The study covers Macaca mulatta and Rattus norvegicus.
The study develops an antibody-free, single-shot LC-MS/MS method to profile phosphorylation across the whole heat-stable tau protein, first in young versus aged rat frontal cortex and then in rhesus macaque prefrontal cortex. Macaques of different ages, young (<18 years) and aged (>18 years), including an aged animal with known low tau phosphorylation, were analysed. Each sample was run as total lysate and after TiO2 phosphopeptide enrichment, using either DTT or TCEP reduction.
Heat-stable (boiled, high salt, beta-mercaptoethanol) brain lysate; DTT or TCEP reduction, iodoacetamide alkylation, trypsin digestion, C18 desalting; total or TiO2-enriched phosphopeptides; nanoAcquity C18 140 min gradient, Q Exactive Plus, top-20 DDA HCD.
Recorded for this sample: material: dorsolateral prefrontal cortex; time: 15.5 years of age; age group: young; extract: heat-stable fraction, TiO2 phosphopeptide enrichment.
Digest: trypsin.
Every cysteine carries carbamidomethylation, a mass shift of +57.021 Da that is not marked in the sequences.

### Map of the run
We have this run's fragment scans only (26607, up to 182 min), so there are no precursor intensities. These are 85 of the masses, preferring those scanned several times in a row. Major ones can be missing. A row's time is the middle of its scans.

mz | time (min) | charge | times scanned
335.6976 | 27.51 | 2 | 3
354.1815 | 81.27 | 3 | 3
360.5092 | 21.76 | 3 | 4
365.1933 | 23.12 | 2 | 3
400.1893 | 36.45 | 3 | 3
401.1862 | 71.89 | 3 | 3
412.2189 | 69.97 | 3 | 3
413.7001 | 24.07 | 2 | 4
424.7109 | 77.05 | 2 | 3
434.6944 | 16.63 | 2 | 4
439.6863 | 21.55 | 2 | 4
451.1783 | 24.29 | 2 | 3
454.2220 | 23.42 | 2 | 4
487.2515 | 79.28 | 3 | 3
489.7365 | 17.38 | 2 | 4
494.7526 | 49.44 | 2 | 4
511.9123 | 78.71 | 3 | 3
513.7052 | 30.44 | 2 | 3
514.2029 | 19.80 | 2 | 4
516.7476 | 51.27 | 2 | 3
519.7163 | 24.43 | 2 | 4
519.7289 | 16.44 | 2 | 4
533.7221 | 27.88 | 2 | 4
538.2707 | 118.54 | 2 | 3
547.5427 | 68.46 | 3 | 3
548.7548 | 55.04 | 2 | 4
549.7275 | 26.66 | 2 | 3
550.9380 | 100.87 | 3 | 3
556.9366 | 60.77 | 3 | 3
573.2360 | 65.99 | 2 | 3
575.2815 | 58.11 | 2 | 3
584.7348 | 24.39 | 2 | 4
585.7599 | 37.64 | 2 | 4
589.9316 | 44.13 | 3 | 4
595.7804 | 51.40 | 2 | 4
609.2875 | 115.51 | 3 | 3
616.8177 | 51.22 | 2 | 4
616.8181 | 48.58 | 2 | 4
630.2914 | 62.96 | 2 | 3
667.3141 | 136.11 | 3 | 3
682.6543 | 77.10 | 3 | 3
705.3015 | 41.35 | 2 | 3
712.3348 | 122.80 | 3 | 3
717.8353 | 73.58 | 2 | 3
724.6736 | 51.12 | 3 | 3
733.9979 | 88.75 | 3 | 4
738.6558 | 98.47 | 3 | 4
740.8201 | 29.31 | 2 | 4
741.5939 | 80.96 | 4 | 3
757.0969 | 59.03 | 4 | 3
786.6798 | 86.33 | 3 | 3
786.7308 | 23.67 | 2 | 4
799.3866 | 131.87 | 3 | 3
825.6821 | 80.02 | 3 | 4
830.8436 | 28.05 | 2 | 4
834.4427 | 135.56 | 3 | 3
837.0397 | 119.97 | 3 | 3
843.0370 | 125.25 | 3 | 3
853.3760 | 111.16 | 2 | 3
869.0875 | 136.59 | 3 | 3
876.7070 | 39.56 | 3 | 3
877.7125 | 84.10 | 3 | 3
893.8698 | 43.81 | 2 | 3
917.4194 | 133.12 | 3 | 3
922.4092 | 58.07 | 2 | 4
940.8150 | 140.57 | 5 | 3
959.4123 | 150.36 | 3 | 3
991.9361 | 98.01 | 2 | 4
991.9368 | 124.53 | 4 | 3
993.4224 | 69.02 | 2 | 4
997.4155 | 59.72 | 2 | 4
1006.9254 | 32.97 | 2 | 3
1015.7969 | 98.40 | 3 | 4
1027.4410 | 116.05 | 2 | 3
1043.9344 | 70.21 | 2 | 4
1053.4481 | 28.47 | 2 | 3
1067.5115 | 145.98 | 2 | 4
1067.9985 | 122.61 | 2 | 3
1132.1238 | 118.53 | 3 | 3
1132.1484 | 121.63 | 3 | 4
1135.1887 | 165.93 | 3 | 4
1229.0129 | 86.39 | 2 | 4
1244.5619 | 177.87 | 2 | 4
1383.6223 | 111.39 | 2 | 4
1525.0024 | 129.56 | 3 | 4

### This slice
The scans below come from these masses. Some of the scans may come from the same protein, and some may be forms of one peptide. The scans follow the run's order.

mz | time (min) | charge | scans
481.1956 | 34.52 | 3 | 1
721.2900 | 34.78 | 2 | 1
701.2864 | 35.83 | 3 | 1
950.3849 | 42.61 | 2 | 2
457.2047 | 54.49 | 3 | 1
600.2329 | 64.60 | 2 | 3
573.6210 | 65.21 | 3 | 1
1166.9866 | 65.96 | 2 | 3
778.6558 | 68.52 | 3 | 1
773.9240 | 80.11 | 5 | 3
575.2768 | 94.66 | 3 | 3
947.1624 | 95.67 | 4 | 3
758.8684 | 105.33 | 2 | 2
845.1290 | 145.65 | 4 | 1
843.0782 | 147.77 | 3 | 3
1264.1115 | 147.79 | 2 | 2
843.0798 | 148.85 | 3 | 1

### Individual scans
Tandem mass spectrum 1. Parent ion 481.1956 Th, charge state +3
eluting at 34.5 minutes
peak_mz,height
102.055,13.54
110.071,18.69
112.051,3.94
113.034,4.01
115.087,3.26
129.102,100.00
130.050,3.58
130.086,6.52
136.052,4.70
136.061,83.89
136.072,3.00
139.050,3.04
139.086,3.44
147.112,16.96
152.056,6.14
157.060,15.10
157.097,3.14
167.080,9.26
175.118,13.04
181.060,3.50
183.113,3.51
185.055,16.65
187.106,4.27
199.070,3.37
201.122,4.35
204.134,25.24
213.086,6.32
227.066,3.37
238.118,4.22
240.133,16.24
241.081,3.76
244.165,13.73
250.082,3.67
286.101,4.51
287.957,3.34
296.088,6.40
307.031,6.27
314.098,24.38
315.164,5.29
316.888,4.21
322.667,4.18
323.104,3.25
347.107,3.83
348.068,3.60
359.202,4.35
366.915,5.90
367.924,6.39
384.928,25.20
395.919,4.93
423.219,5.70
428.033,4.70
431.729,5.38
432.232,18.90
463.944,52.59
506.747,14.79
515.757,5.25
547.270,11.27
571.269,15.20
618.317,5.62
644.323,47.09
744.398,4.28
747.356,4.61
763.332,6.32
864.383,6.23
Sequences that fit:
  S[Phospho]DEEEKPDVEGK: secure, 99%
Peak labels: 102.055 [E immonium], 129.102 [y1-18], 130.086 [y1-17], 147.112 [y1], 185.055 [b2-98], 187.106 [y2-17], 204.134 [y2], 314.098 [b3-98], 315.164 [y3-18], 322.667 [y6^2+], 506.747 [y9-18^2+], 515.757 [y9^2+], 547.270 [y5], 571.269 [y10-18^2+], 644.323 [y6]

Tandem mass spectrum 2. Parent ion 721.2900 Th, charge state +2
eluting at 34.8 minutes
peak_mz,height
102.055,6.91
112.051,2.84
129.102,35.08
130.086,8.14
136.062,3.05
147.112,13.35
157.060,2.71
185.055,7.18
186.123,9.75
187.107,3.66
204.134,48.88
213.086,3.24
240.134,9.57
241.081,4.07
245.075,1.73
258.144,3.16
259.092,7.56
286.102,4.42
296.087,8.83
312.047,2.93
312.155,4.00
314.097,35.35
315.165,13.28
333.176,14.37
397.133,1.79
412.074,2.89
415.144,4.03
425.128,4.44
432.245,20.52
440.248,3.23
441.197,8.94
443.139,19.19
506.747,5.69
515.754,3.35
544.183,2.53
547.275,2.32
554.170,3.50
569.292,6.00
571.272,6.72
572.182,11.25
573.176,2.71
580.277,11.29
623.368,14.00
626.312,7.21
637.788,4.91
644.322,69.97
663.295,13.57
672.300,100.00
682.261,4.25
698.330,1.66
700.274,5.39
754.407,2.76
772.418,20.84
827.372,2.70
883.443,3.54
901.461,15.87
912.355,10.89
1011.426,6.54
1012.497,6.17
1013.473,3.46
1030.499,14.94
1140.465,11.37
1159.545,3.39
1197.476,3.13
The same neutral mass as scan 1, in a different charge state and at about the same time. The peaks in common include that scan's y1, y2, y5, y6 and y9^2+.
Sequences that fit:
  S[Phospho]DEEEKPDVEGK: secure, 99%
Peak labels: 102.055 [E immonium], 129.102 [y1-18], 130.086 [y1-17], 147.112 [y1], 185.055 [b2-98], 186.123 [y2-18], 187.107 [y2-17], 204.134 [y2], 213.086 [int PD], 240.134 [int EK-18], 241.081 [int EE-18], 245.075 [int DE], 258.144 [int EK], 259.092 [int EE], 312.155 [int PDV], 314.097 [b3-98], 315.165 [y3-18], 333.176 [y3], 412.074 [b3], 432.245 [y4], 440.248 [int KPDV], 441.197 [int PDVE], 443.139 [b4-98], 506.747 [y9-18^2+], 515.754 [y9^2+], 547.275 [y5], 571.272 [y10-18^2+], 572.182 [b5-98], 580.277 [y10^2+], 626.312 [y6-18], 637.788 [y11^2+], 644.322 [y6], 672.300 [prec-98^2+], 700.274 [b6-98], 754.407 [y7-18], 772.418 [y7], 883.443 [y8-18], 901.461 [y8], 912.355 [b8-98], 1011.426 [b9-98], 1012.497 [y9-18], 1013.473 [y9-17], 1030.499 [y9], 1140.465 [b10-98], 1159.545 [y10]

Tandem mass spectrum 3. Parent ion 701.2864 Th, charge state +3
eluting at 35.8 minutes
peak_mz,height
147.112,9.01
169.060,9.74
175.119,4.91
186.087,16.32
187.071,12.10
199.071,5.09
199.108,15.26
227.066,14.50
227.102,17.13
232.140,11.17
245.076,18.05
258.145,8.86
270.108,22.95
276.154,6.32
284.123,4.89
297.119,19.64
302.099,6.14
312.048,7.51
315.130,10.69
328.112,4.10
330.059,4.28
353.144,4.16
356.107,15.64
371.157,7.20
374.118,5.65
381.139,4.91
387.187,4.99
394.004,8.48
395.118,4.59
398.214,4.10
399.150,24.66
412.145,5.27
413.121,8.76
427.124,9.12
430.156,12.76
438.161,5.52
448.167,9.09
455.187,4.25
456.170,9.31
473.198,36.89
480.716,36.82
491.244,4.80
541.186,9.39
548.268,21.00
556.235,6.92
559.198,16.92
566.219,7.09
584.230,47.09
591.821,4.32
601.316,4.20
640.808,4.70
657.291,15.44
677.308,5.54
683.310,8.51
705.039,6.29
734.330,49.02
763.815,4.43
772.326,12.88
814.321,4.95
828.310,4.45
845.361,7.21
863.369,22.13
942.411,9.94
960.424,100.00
Sequences that fit:
  EDEGQPGDEGQPEGEGSQEK: secure, 99%
Peak labels: 147.112 [y1], 169.060 [int EG-18], 186.087 [int GQ], 187.071 [int EG], 199.108 [int PE-28], 227.066 [b2-18], 227.102 [int PE], 245.076 [b2], 258.145 [y2-18], 270.108 [int PGD], 276.154 [y2], 284.123 [int PEG], 297.119 [int EGQ-18], 302.099 [int DEG], 315.130 [int EGQ], 356.107 [b3-18], 374.118 [b3], 387.187 [y3-17], 399.150 [int PGDE], 430.156 [int DEGQ], 456.170 [int PGDEG], 480.716 [y9^2+], 491.244 [y4], 541.186 [b5-18], 548.268 [y5], 559.198 [b5], 584.230 [int PGDEGQ], 677.308 [y6], 734.330 [y7], 763.815 [y15-17^2+], 772.326 [y15^2+], 845.361 [y8-18], 863.369 [y8], 942.411 [y9-18], 960.424 [y9]

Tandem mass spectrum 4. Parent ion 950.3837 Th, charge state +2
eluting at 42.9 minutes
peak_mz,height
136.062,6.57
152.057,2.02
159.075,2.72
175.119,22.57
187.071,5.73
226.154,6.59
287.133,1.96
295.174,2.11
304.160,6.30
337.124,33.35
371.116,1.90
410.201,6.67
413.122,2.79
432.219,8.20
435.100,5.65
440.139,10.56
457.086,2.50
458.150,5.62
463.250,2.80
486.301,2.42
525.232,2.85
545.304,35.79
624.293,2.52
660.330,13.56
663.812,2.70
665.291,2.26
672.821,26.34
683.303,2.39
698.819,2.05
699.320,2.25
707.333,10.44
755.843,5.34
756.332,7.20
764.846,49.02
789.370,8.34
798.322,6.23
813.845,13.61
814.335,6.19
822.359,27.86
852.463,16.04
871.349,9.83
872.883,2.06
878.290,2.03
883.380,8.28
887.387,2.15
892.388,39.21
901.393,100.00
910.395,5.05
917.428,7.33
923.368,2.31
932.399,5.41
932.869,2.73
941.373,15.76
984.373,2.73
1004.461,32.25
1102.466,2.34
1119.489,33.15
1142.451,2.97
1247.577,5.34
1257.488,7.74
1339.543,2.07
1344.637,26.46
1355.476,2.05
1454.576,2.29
Sequences that fit:
  GTDDS[Phospho]PKDSQEDLQER: secure, 99%
Peak labels: 159.075 [b2], 175.119 [y1], 226.154 [int PK], 287.133 [y2-17], 304.160 [y2], 371.116 [b4-18], 432.219 [y3], 440.139 [b8-17^2+], 458.150 [b5-98], 545.304 [y4], 624.293 [y10^2+], 660.330 [y5], 663.812 [y11-18^2+], 672.821 [y11^2+], 683.303 [b7-98], 707.333 [y12-98^2+], 764.846 [y13-98^2+], 789.370 [y6], 798.322 [b8-98], 814.335 [b15-98^2+], 822.359 [y14-98^2+], 871.349 [y14^2+], 872.883 [y15-98^2+], 878.290 [b8-18], 901.393 [prec-98^2+], 917.428 [y7], 941.373 [prec-18^2+], 1004.461 [y8], 1102.466 [y9-17], 1119.489 [y9], 1142.451 [b11-98], 1247.577 [y10], 1257.488 [b12-98], 1344.637 [y11], 1355.476 [b12]

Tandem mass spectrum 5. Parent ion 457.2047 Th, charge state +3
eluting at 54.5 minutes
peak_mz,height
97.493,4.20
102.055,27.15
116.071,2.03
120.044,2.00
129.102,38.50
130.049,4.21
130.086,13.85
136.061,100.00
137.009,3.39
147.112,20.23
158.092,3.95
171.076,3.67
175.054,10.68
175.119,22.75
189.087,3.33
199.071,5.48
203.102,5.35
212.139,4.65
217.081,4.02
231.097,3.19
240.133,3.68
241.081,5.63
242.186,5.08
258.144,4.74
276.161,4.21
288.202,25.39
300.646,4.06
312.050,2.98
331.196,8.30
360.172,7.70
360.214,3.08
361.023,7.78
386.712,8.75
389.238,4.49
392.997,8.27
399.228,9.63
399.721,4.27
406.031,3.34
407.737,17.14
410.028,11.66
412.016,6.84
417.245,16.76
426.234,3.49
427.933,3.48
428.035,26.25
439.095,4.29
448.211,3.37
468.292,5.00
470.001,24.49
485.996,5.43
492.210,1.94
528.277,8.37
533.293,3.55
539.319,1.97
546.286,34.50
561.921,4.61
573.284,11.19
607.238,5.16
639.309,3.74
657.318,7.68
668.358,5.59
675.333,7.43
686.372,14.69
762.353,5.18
Sequences that fit: no confident match

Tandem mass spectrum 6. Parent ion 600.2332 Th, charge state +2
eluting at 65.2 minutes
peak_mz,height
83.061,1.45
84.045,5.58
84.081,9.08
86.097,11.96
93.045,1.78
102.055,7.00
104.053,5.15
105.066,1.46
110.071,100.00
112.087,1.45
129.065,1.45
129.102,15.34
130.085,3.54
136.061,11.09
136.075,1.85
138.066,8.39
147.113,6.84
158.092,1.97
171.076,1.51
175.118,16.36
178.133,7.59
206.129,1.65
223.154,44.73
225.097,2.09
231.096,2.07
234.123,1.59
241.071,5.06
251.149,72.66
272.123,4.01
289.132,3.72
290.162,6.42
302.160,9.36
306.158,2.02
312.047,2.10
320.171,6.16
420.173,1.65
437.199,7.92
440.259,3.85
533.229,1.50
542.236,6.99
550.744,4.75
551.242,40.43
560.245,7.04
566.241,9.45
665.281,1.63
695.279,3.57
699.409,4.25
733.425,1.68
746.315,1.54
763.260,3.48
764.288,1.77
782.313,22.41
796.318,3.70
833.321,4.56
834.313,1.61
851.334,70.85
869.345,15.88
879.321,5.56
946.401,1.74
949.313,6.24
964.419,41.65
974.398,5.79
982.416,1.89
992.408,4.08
Sequences that fit:
  HLS[Phospho]SEEMMR: secure, 99%
Peak labels: 84.045 [E-18 immonium], 86.097 [L/I immonium], 102.055 [E immonium], 104.053 [M immonium], 110.071 [H immonium], 112.087 [R-17 immonium], 158.092 [y1-17], 175.118 [y1], 223.154 [a2], 251.149 [b2], 289.132 [y2-17], 306.158 [y2], 320.171 [b3-98], 420.173 [y3-17], 437.199 [y3], 551.242 [prec-98^2+], 566.241 [y4], 665.281 [b6-98], 695.279 [y5], 763.260 [b6], 782.313 [y6], 796.318 [b7-98], 851.334 [y7-98], 949.313 [y7], 964.419 [y8-98]

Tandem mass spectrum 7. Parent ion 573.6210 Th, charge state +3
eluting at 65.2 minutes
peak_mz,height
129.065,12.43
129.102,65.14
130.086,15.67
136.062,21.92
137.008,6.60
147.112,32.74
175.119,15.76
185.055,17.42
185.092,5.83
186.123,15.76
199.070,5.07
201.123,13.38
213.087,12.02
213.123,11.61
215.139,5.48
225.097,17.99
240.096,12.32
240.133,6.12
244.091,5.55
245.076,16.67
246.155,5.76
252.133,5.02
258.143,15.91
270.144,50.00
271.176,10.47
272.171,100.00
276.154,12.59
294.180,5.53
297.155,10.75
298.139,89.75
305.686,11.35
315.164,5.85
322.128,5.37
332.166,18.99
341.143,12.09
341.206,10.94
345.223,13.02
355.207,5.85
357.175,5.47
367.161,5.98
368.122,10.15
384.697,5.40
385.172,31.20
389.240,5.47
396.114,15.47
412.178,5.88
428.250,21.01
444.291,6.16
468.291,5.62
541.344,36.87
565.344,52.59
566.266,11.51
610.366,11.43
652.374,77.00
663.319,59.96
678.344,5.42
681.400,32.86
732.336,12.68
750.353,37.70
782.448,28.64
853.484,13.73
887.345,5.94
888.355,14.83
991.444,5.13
Sequences that fit:
  GKELPDQATAS[Phospho]PVVAR: secure, 99%
Peak labels: 175.119 [y1], 186.123 [b2], 246.155 [y2], 271.176 [y5^2+], 297.155 [b3-18], 298.139 [b3-17], 305.686 [y6-98^2+], 315.164 [b3], 341.143 [int PDQ], 341.206 [y7-98^2+], 345.223 [y3], 384.697 [b7^2+], 412.178 [int PDQA], 428.250 [b4], 444.291 [y4], 541.344 [y5], 610.366 [y6-98], 681.400 [y7-98], 782.448 [y8-98], 853.484 [y9-98]

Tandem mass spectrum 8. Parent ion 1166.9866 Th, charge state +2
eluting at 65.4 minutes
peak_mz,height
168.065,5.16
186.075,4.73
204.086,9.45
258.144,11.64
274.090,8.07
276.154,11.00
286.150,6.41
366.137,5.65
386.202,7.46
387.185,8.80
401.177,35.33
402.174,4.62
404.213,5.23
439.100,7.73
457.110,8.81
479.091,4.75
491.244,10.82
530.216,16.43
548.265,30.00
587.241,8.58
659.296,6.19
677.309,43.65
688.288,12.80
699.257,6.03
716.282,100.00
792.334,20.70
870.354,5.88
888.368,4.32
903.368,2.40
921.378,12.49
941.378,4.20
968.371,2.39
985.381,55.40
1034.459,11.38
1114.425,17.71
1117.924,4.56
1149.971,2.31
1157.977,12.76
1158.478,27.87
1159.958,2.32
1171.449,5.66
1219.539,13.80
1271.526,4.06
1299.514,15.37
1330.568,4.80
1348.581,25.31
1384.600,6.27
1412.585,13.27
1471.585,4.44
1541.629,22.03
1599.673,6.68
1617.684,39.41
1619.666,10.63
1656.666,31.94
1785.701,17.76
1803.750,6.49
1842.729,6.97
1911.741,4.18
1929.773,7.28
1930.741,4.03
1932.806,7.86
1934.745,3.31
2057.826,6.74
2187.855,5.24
Sequences that fit:
  REDEGEPGDEGQLEDEGSQEK: secure, 99%
Peak labels: 258.144 [y2-18], 276.154 [y2], 286.150 [b2], 386.202 [y3-18], 387.185 [y3-17], 401.177 [b3], 404.213 [y3], 491.244 [y4], 530.216 [b4], 548.265 [y5], 587.241 [b5], 659.296 [y6-18], 677.309 [y6], 688.288 [a6], 699.257 [b6-17], 716.282 [b6], 792.334 [y7], 870.354 [b8], 903.368 [y8-18], 921.378 [y8], 985.381 [b9], 1034.459 [y9], 1114.425 [b10], 1157.977 [prec-18^2+], 1158.478 [prec-17^2+], 1171.449 [b11], 1219.539 [y11], 1299.514 [b12], 1330.568 [y12-18], 1348.581 [y12], 1384.600 [a13], 1412.585 [b13], 1541.629 [b14], 1599.673 [y15-18], 1617.684 [y15], 1656.666 [b15], 1785.701 [b16], 1803.750 [y17], 1842.729 [b17], 1911.741 [b18-18], 2057.826 [b19]

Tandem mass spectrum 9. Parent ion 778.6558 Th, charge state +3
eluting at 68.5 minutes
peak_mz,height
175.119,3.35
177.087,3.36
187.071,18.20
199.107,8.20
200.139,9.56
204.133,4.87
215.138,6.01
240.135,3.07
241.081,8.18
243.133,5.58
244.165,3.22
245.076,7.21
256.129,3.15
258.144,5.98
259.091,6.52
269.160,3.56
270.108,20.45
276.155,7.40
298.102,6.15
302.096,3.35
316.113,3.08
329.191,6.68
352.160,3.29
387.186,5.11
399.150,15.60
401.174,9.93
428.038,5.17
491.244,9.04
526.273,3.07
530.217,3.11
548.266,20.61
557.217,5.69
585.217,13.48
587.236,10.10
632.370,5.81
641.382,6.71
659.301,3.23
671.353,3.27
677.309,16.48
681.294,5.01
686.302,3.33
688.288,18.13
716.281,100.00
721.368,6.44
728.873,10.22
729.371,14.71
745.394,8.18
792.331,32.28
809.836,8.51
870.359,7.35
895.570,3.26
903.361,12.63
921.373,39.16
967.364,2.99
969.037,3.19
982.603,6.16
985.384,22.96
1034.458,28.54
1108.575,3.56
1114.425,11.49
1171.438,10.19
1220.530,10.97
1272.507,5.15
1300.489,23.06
Against scan 8, this peptide measures about 0.99 Da heavier. Recurring here: scan 8's b11, y2, y4, y5, y6, y7, y8 and y9. Moved by the same mass: scan 8's b12 to 1300.489, y11 to 1220.530.
Sequences that fit:
  REDEGEPGDEGQ[Deamidated]LEDEGSQEK: secure, 98%
Peak labels: 187.071 [int EG], 215.138 [int Q[Deamidated]L-28], 243.133 [int Q[Deamidated]L], 245.076 [int ED], 258.144 [y2-18], 270.108 [int PGD], 276.155 [y2], 298.102 [int EGE-18], 302.096 [int DEG], 316.113 [int EGE], 387.186 [y3-17], 399.150 [int EPGD], 401.174 [b3], 491.244 [y4], 530.217 [b4], 548.266 [y5], 585.217 [int PGDEGQ[Deamidated]], 587.236 [b5], 659.301 [y6-18], 677.309 [y6], 688.288 [a6], 716.281 [b6], 792.331 [y7], 809.836 [y15^2+], 870.359 [b8], 903.361 [y8-18], 921.373 [y8], 967.364 [b9-18], 985.384 [b9], 1034.458 [y9], 1114.425 [b10], 1171.438 [b11], 1220.530 [y11], 1300.489 [b12]

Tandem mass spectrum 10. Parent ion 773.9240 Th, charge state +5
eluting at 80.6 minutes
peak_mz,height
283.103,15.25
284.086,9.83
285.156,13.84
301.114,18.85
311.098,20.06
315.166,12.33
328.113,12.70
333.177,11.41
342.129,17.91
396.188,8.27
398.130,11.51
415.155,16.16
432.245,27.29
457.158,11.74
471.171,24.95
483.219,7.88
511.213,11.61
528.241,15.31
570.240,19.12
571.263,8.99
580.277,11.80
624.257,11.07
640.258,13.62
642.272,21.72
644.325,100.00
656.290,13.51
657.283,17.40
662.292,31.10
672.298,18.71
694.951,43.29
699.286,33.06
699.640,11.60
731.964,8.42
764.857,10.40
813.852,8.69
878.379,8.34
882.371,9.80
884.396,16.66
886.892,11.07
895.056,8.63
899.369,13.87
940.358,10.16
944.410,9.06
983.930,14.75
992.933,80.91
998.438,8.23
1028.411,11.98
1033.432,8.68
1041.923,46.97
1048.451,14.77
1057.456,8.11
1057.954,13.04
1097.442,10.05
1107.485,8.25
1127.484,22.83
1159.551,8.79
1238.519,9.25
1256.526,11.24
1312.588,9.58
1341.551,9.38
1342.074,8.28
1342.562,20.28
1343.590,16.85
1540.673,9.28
Compared with scan 2, this peptide measures about 2424.02 Da heavier. The peaks in common include scan 2's y3, y4, y6, y10 and y10^2+.
Sequences that fit:
  NEGNLENEGKPEDEVEPDDEGKS[Phospho]DEEEKPDVEGK: secure, 99%
Peak labels: 283.103 [b3-18], 284.086 [b3-17], 285.156 [int GNL], 301.114 [b3], 315.166 [y3-18], 328.113 [int PDD], 333.177 [y3], 342.129 [int PED], 398.130 [b4-17], 415.155 [b4], 432.245 [y4], 457.158 [int EPDD], 471.171 [int PEDE], 511.213 [b5-17], 528.241 [b5], 570.240 [int PEDEV], 580.277 [y10^2+], 624.257 [y16^3+], 640.258 [b6-17], 642.272 [int PDDEGK], 644.325 [y6], 656.290 [b12^2+], 657.283 [b6], 672.298 [y12-98^2+], 694.951 [y18^3+], 699.286 [int PEDEVE], 764.857 [y14-98^2+], 813.852 [y14^2+], 886.892 [y16-98^2+], 940.358 [b9-17], 944.410 [y17-98^2+], 992.933 [y18-98^2+], 1041.923 [y18^2+], 1057.456 [y19-98^2+], 1057.954 [y19-98^2+ iso1], 1097.442 [y19-18^2+], 1159.551 [y10], 1342.074 [y24-98^2+], 1343.590 [y12-98]

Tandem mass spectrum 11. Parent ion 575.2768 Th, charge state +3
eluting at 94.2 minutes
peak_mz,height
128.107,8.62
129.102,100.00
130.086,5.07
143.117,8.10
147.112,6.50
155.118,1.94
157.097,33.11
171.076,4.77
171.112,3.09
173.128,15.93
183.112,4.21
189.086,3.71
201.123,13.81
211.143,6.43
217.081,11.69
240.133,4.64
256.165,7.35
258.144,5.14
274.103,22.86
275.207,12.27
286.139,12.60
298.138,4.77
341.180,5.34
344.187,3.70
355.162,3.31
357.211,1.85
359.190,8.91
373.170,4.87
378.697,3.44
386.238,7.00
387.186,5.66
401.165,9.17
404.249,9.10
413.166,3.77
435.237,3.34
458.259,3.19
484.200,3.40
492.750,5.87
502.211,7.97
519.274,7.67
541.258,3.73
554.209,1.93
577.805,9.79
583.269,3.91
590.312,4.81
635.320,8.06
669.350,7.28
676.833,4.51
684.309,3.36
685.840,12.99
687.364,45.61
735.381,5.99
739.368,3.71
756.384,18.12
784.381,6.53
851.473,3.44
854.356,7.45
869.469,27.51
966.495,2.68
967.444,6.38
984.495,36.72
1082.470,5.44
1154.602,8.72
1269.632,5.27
Sequences that fit: none found

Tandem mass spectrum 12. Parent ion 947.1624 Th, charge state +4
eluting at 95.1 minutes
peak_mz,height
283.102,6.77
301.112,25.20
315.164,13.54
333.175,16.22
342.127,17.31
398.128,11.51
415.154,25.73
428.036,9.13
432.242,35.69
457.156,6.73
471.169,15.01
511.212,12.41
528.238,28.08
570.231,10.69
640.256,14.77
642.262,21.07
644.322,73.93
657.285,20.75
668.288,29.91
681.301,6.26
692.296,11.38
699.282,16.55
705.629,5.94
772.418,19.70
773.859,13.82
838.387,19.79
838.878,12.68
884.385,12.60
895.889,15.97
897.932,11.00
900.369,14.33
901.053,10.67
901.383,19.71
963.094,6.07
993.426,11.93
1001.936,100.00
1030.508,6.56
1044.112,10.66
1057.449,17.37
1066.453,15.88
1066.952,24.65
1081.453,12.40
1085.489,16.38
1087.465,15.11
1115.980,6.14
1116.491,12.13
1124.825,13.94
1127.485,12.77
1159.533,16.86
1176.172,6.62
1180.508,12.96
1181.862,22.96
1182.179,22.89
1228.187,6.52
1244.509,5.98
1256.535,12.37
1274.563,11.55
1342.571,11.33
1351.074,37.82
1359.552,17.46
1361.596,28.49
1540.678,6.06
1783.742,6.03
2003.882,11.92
Relative to scan 10, this peptide measures about 79.96 Da lighter. Shared peaks include scan 10's b3, b4, b5, b6, y3, y4, y6 and y10. Moved by the same mass, divided by the ion's charge: that scan's y14^2+ to 773.859, y18^2+ to 1001.936, y18^3+ to 668.288.
Sequences that fit:
  NEGNLENEGKPEDEVEPDDEGKSDEEEKPDVEGK: secure, 99%
Peak labels: 283.102 [b3-18], 301.112 [b3], 315.164 [y3-18], 333.175 [y3], 342.127 [int PED], 398.128 [b4-17], 415.154 [b4], 432.242 [y4], 457.156 [int EPDD], 471.169 [int PEDE], 511.212 [b5-17], 528.238 [b5], 640.256 [b6-17], 644.322 [y6], 657.285 [b6], 668.288 [y18^3+], 681.301 [y12^2+], 699.282 [int PEDEVE], 772.418 [y7], 773.859 [y14^2+], 838.387 [y15^2+], 895.889 [y16^2+], 900.369 [b8], 901.053 [y24^3+], 901.383 [y24^3+ iso1], 993.426 [y18-17^2+], 1001.936 [y18^2+], 1030.508 [y9], 1057.449 [y19-18^2+], 1066.453 [y19^2+], 1066.952 [y19^2+ iso1], 1085.489 [b10], 1115.980 [y20^2+], 1159.533 [y10], 1180.508 [y21^2+], 1256.535 [b23^2+], 1274.563 [y11], 1342.571 [y24-17^2+], 1351.074 [y24^2+], 1361.596 [y12], 1783.742 [b16]

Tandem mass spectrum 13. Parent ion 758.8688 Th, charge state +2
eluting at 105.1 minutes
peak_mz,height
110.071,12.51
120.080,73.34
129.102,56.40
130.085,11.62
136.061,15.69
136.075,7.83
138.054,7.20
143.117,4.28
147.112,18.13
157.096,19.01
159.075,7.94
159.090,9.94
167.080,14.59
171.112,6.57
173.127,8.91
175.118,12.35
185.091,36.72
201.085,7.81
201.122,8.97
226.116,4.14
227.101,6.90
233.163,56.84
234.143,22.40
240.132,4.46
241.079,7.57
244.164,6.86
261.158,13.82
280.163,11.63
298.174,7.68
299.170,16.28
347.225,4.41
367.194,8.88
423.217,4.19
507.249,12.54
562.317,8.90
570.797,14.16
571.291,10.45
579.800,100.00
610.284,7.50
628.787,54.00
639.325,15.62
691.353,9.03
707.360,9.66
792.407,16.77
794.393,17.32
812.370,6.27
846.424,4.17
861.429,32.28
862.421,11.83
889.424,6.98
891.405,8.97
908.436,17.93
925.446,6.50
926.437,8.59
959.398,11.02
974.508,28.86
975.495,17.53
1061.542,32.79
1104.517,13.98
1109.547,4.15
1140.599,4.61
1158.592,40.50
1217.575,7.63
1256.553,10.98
Sequences that fit:
  FLPSIS[Phospho]TENTLSK: secure, 98%
Peak labels: 120.080 [F immonium], 129.102 [y1-18], 130.085 [y1-17], 147.112 [y1], 167.080 [int PS-18], 173.127 [int SI-28], 185.091 [int PS], 201.122 [int SI], 233.163 [a2], 234.143 [y2], 261.158 [b2], 280.163 [int LPS-18], 298.174 [int LPS], 347.225 [y3], 562.317 [y5], 579.800 [y11-98^2+], 628.787 [y11^2+], 691.353 [y6], 792.407 [y7], 861.429 [y8-98], 959.398 [y8], 974.508 [y9-98], 1061.542 [y10-98], 1158.592 [y11-98], 1256.553 [y11]
Another precursor seems to contribute: GVSGDRDENSFSLNSSLSSSAR/3 at m/z 758.02, with 157.096 [b2], 175.118 [y1], 507.249 [y5], 707.360 [y7], 794.393 [y8], 908.436 [y9]

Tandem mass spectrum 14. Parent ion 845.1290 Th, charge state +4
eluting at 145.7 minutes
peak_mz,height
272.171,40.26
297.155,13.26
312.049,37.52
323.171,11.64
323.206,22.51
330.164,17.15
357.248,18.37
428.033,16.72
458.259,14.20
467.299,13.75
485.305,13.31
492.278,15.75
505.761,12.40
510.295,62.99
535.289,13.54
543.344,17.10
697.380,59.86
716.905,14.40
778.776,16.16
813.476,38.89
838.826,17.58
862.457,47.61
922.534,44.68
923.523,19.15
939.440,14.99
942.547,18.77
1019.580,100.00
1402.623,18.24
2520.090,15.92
Sequences that fit: unidentified

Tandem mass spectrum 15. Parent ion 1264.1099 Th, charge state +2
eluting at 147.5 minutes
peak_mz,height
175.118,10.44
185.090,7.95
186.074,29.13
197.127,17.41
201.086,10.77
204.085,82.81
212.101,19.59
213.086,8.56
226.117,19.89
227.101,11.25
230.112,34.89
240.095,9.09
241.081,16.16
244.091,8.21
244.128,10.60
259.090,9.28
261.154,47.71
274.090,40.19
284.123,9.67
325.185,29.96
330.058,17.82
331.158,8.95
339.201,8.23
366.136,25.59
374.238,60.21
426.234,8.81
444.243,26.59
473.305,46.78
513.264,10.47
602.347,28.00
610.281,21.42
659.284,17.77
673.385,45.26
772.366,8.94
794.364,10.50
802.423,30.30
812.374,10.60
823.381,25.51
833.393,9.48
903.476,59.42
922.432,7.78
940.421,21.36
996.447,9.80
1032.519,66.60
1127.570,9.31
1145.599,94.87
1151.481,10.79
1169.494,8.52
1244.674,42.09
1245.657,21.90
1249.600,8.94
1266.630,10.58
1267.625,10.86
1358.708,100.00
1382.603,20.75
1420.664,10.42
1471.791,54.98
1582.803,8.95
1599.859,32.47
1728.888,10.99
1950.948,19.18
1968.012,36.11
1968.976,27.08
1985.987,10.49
Sequences that fit:
  LTQTSS[Phospho]TEQLNVLETEAEVLNK: uncertain, 45%
  LTQTS[Phospho]STEQLNVLETEAEVLNK: uncertain, 45%
  LTQTSST[Phospho]EQLNVLETEAEVLNK: outside chance, 10%
Positional isomers that this scan does not fully resolve.
Peak labels (best match): 197.127 [b2-18], 201.086 [int EA], 212.101 [int TQ-18], 230.112 [int TQ], 244.128 [y2-17], 261.154 [y2], 325.185 [b3-18], 331.158 [int TQT], 374.238 [y3], 426.234 [b4-18], 444.243 [b4], 473.305 [y4], 513.264 [b5-18], 602.347 [y5], 673.385 [y6], 802.423 [y7], 903.476 [y8], 1032.519 [y9], 1145.599 [y10], 1151.481 [b10-18], 1169.494 [b10], 1244.674 [y11], 1358.708 [y12], 1382.603 [b12], 1471.791 [y13], 1599.859 [y14], 1728.888 [y15], 1985.987 [y18-98]

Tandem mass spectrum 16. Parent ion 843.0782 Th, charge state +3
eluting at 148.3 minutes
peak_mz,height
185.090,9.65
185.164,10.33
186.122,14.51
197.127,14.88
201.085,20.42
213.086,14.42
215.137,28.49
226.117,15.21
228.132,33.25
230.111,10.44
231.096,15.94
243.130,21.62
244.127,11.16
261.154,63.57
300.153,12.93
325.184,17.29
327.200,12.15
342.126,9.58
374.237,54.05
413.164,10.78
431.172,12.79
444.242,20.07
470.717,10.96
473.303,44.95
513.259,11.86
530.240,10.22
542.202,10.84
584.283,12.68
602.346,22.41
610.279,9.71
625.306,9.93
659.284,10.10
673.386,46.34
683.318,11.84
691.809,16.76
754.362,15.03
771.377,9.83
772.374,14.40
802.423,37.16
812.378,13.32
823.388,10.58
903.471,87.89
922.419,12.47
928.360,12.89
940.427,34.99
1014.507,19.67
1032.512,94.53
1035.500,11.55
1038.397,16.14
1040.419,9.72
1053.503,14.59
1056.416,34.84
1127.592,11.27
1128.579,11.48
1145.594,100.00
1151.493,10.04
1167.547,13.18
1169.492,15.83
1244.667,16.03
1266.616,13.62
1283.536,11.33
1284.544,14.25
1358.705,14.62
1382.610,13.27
Sequences that fit:
  LTQTSS[Phospho]TEQLNVLETEAEVLNK: uncertain, 40%
  LTQTS[Phospho]STEQLNVLETEAEVLNK: outside chance, 35%
  LTQTSST[Phospho]EQLNVLETEAEVLNK: outside chance, 20%
Positional isomers that this scan does not fully resolve.
Peak labels (best match): 197.127 [b2-18], 201.085 [int EA], 213.086 [int TE-18], 215.137 [b2], 228.132 [int LN], 230.111 [int TQ], 231.096 [int TE], 243.130 [int LE], 244.127 [y2-17], 261.154 [y2], 300.153 [int AEV], 325.184 [b3-18], 327.200 [int LNV], 374.237 [y3], 431.172 [int ETEA], 444.242 [b4], 473.303 [y4], 513.259 [b5-18], 602.346 [y5], 673.386 [y6], 802.423 [y7], 903.471 [y8], 928.360 [b8], 1014.507 [y9-18], 1032.512 [y9], 1038.397 [b9-18], 1056.416 [b9], 1127.592 [y10-18], 1128.579 [y10-17], 1145.594 [y10], 1151.493 [b10-18], 1169.492 [b10], 1244.667 [y11], 1283.536 [b11], 1284.544 [b11 iso1], 1358.705 [y12], 1382.610 [b12]

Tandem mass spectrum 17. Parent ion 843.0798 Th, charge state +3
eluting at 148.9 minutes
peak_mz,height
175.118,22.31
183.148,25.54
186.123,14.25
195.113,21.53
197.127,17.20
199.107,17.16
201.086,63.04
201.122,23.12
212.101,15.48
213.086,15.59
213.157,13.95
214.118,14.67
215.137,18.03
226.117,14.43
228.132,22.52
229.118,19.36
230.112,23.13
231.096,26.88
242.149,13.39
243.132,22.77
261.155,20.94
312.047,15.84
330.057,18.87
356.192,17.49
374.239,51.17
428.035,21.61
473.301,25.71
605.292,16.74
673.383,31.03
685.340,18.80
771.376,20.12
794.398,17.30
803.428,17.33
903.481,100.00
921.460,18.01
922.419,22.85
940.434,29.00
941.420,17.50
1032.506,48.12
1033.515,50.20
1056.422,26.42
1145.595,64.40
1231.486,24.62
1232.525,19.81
Sequences that fit:
  LTQTS[Phospho]STEQLNVLETEAEVLNK: outside chance, 35%
  LTQTSS[Phospho]TEQLNVLETEAEVLNK: outside chance, 25%
  LTQT[Phospho]SSTEQLNVLETEAEVLNK: outside chance, 15%
  LTQTSST[Phospho]EQLNVLETEAEVLNK: outside chance, 10%
  other: outside chance, 15%
Positional isomers that this scan does not fully resolve.
Peak labels (best match): 197.127 [b2-18], 215.137 [b2], 261.155 [y2], 356.192 [int QLN], 374.239 [y3], 473.301 [y4], 673.383 [y6], 903.481 [y8], 1032.506 [y9], 1033.515 [y9 iso1], 1056.422 [b9], 1145.595 [y10]

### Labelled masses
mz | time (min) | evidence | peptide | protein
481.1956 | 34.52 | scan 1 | S[Phospho]DEEEKPDVEGK | TCEAL3
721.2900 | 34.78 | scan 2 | S[Phospho]DEEEKPDVEGK | TCEAL3
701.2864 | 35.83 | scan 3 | EDEGQPGDEGQPEGEGSQEK | a variant or close relative of TCEAL3
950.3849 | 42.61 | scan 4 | GTDDS[Phospho]PKDSQEDLQER | TCEAL3
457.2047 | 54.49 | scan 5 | unassigned | -
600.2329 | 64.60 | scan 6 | HLS[Phospho]SEEMMR | TCEAL3
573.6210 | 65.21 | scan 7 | GKELPDQATAS[Phospho]PVVAR | WDR44
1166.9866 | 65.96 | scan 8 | REDEGEPGDEGQLEDEGSQEK | TCEAL3
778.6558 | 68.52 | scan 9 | REDEGEPGDEGQ[Deamidated]LEDEGSQEK | TCEAL3
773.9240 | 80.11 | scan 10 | NEGNLENEGKPEDEVEPDDEGKS[Phospho]DEEEKPDVEGK | TCEAL3
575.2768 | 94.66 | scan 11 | unassigned | -
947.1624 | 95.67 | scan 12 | NEGNLENEGKPEDEVEPDDEGKSDEEEKPDVEGK | TCEAL3
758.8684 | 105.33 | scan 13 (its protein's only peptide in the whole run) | FLPSIS[Phospho]TENTLSK | PDYN (rests on one peptide)
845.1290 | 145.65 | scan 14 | unassigned | -
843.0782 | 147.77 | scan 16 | LTQTSS[Phospho]TEQLNVLETEAEVLNK (site uncertain) | WDR44
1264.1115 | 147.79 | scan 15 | LTQTSS[Phospho]TEQLNVLETEAEVLNK (site uncertain) | WDR44
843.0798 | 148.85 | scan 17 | LTQTS[Phospho]STEQLNVLETEAEVLNK (site uncertain) | WDR44

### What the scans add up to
- Scans 1, 2, 3, 4, 6, 8, 9, 10 and 12: 6 peptides of Transcription elongation factor A protein-like 3 (TCEAL3, H9FQJ4) or of its close relatives.
- Scans 7, 15, 16 and 17: 2 peptides of WD repeat-containing protein 44 (WDR44, H9ZAC9). These scans cover residues 86-101 and 157-178 of its 912 residues.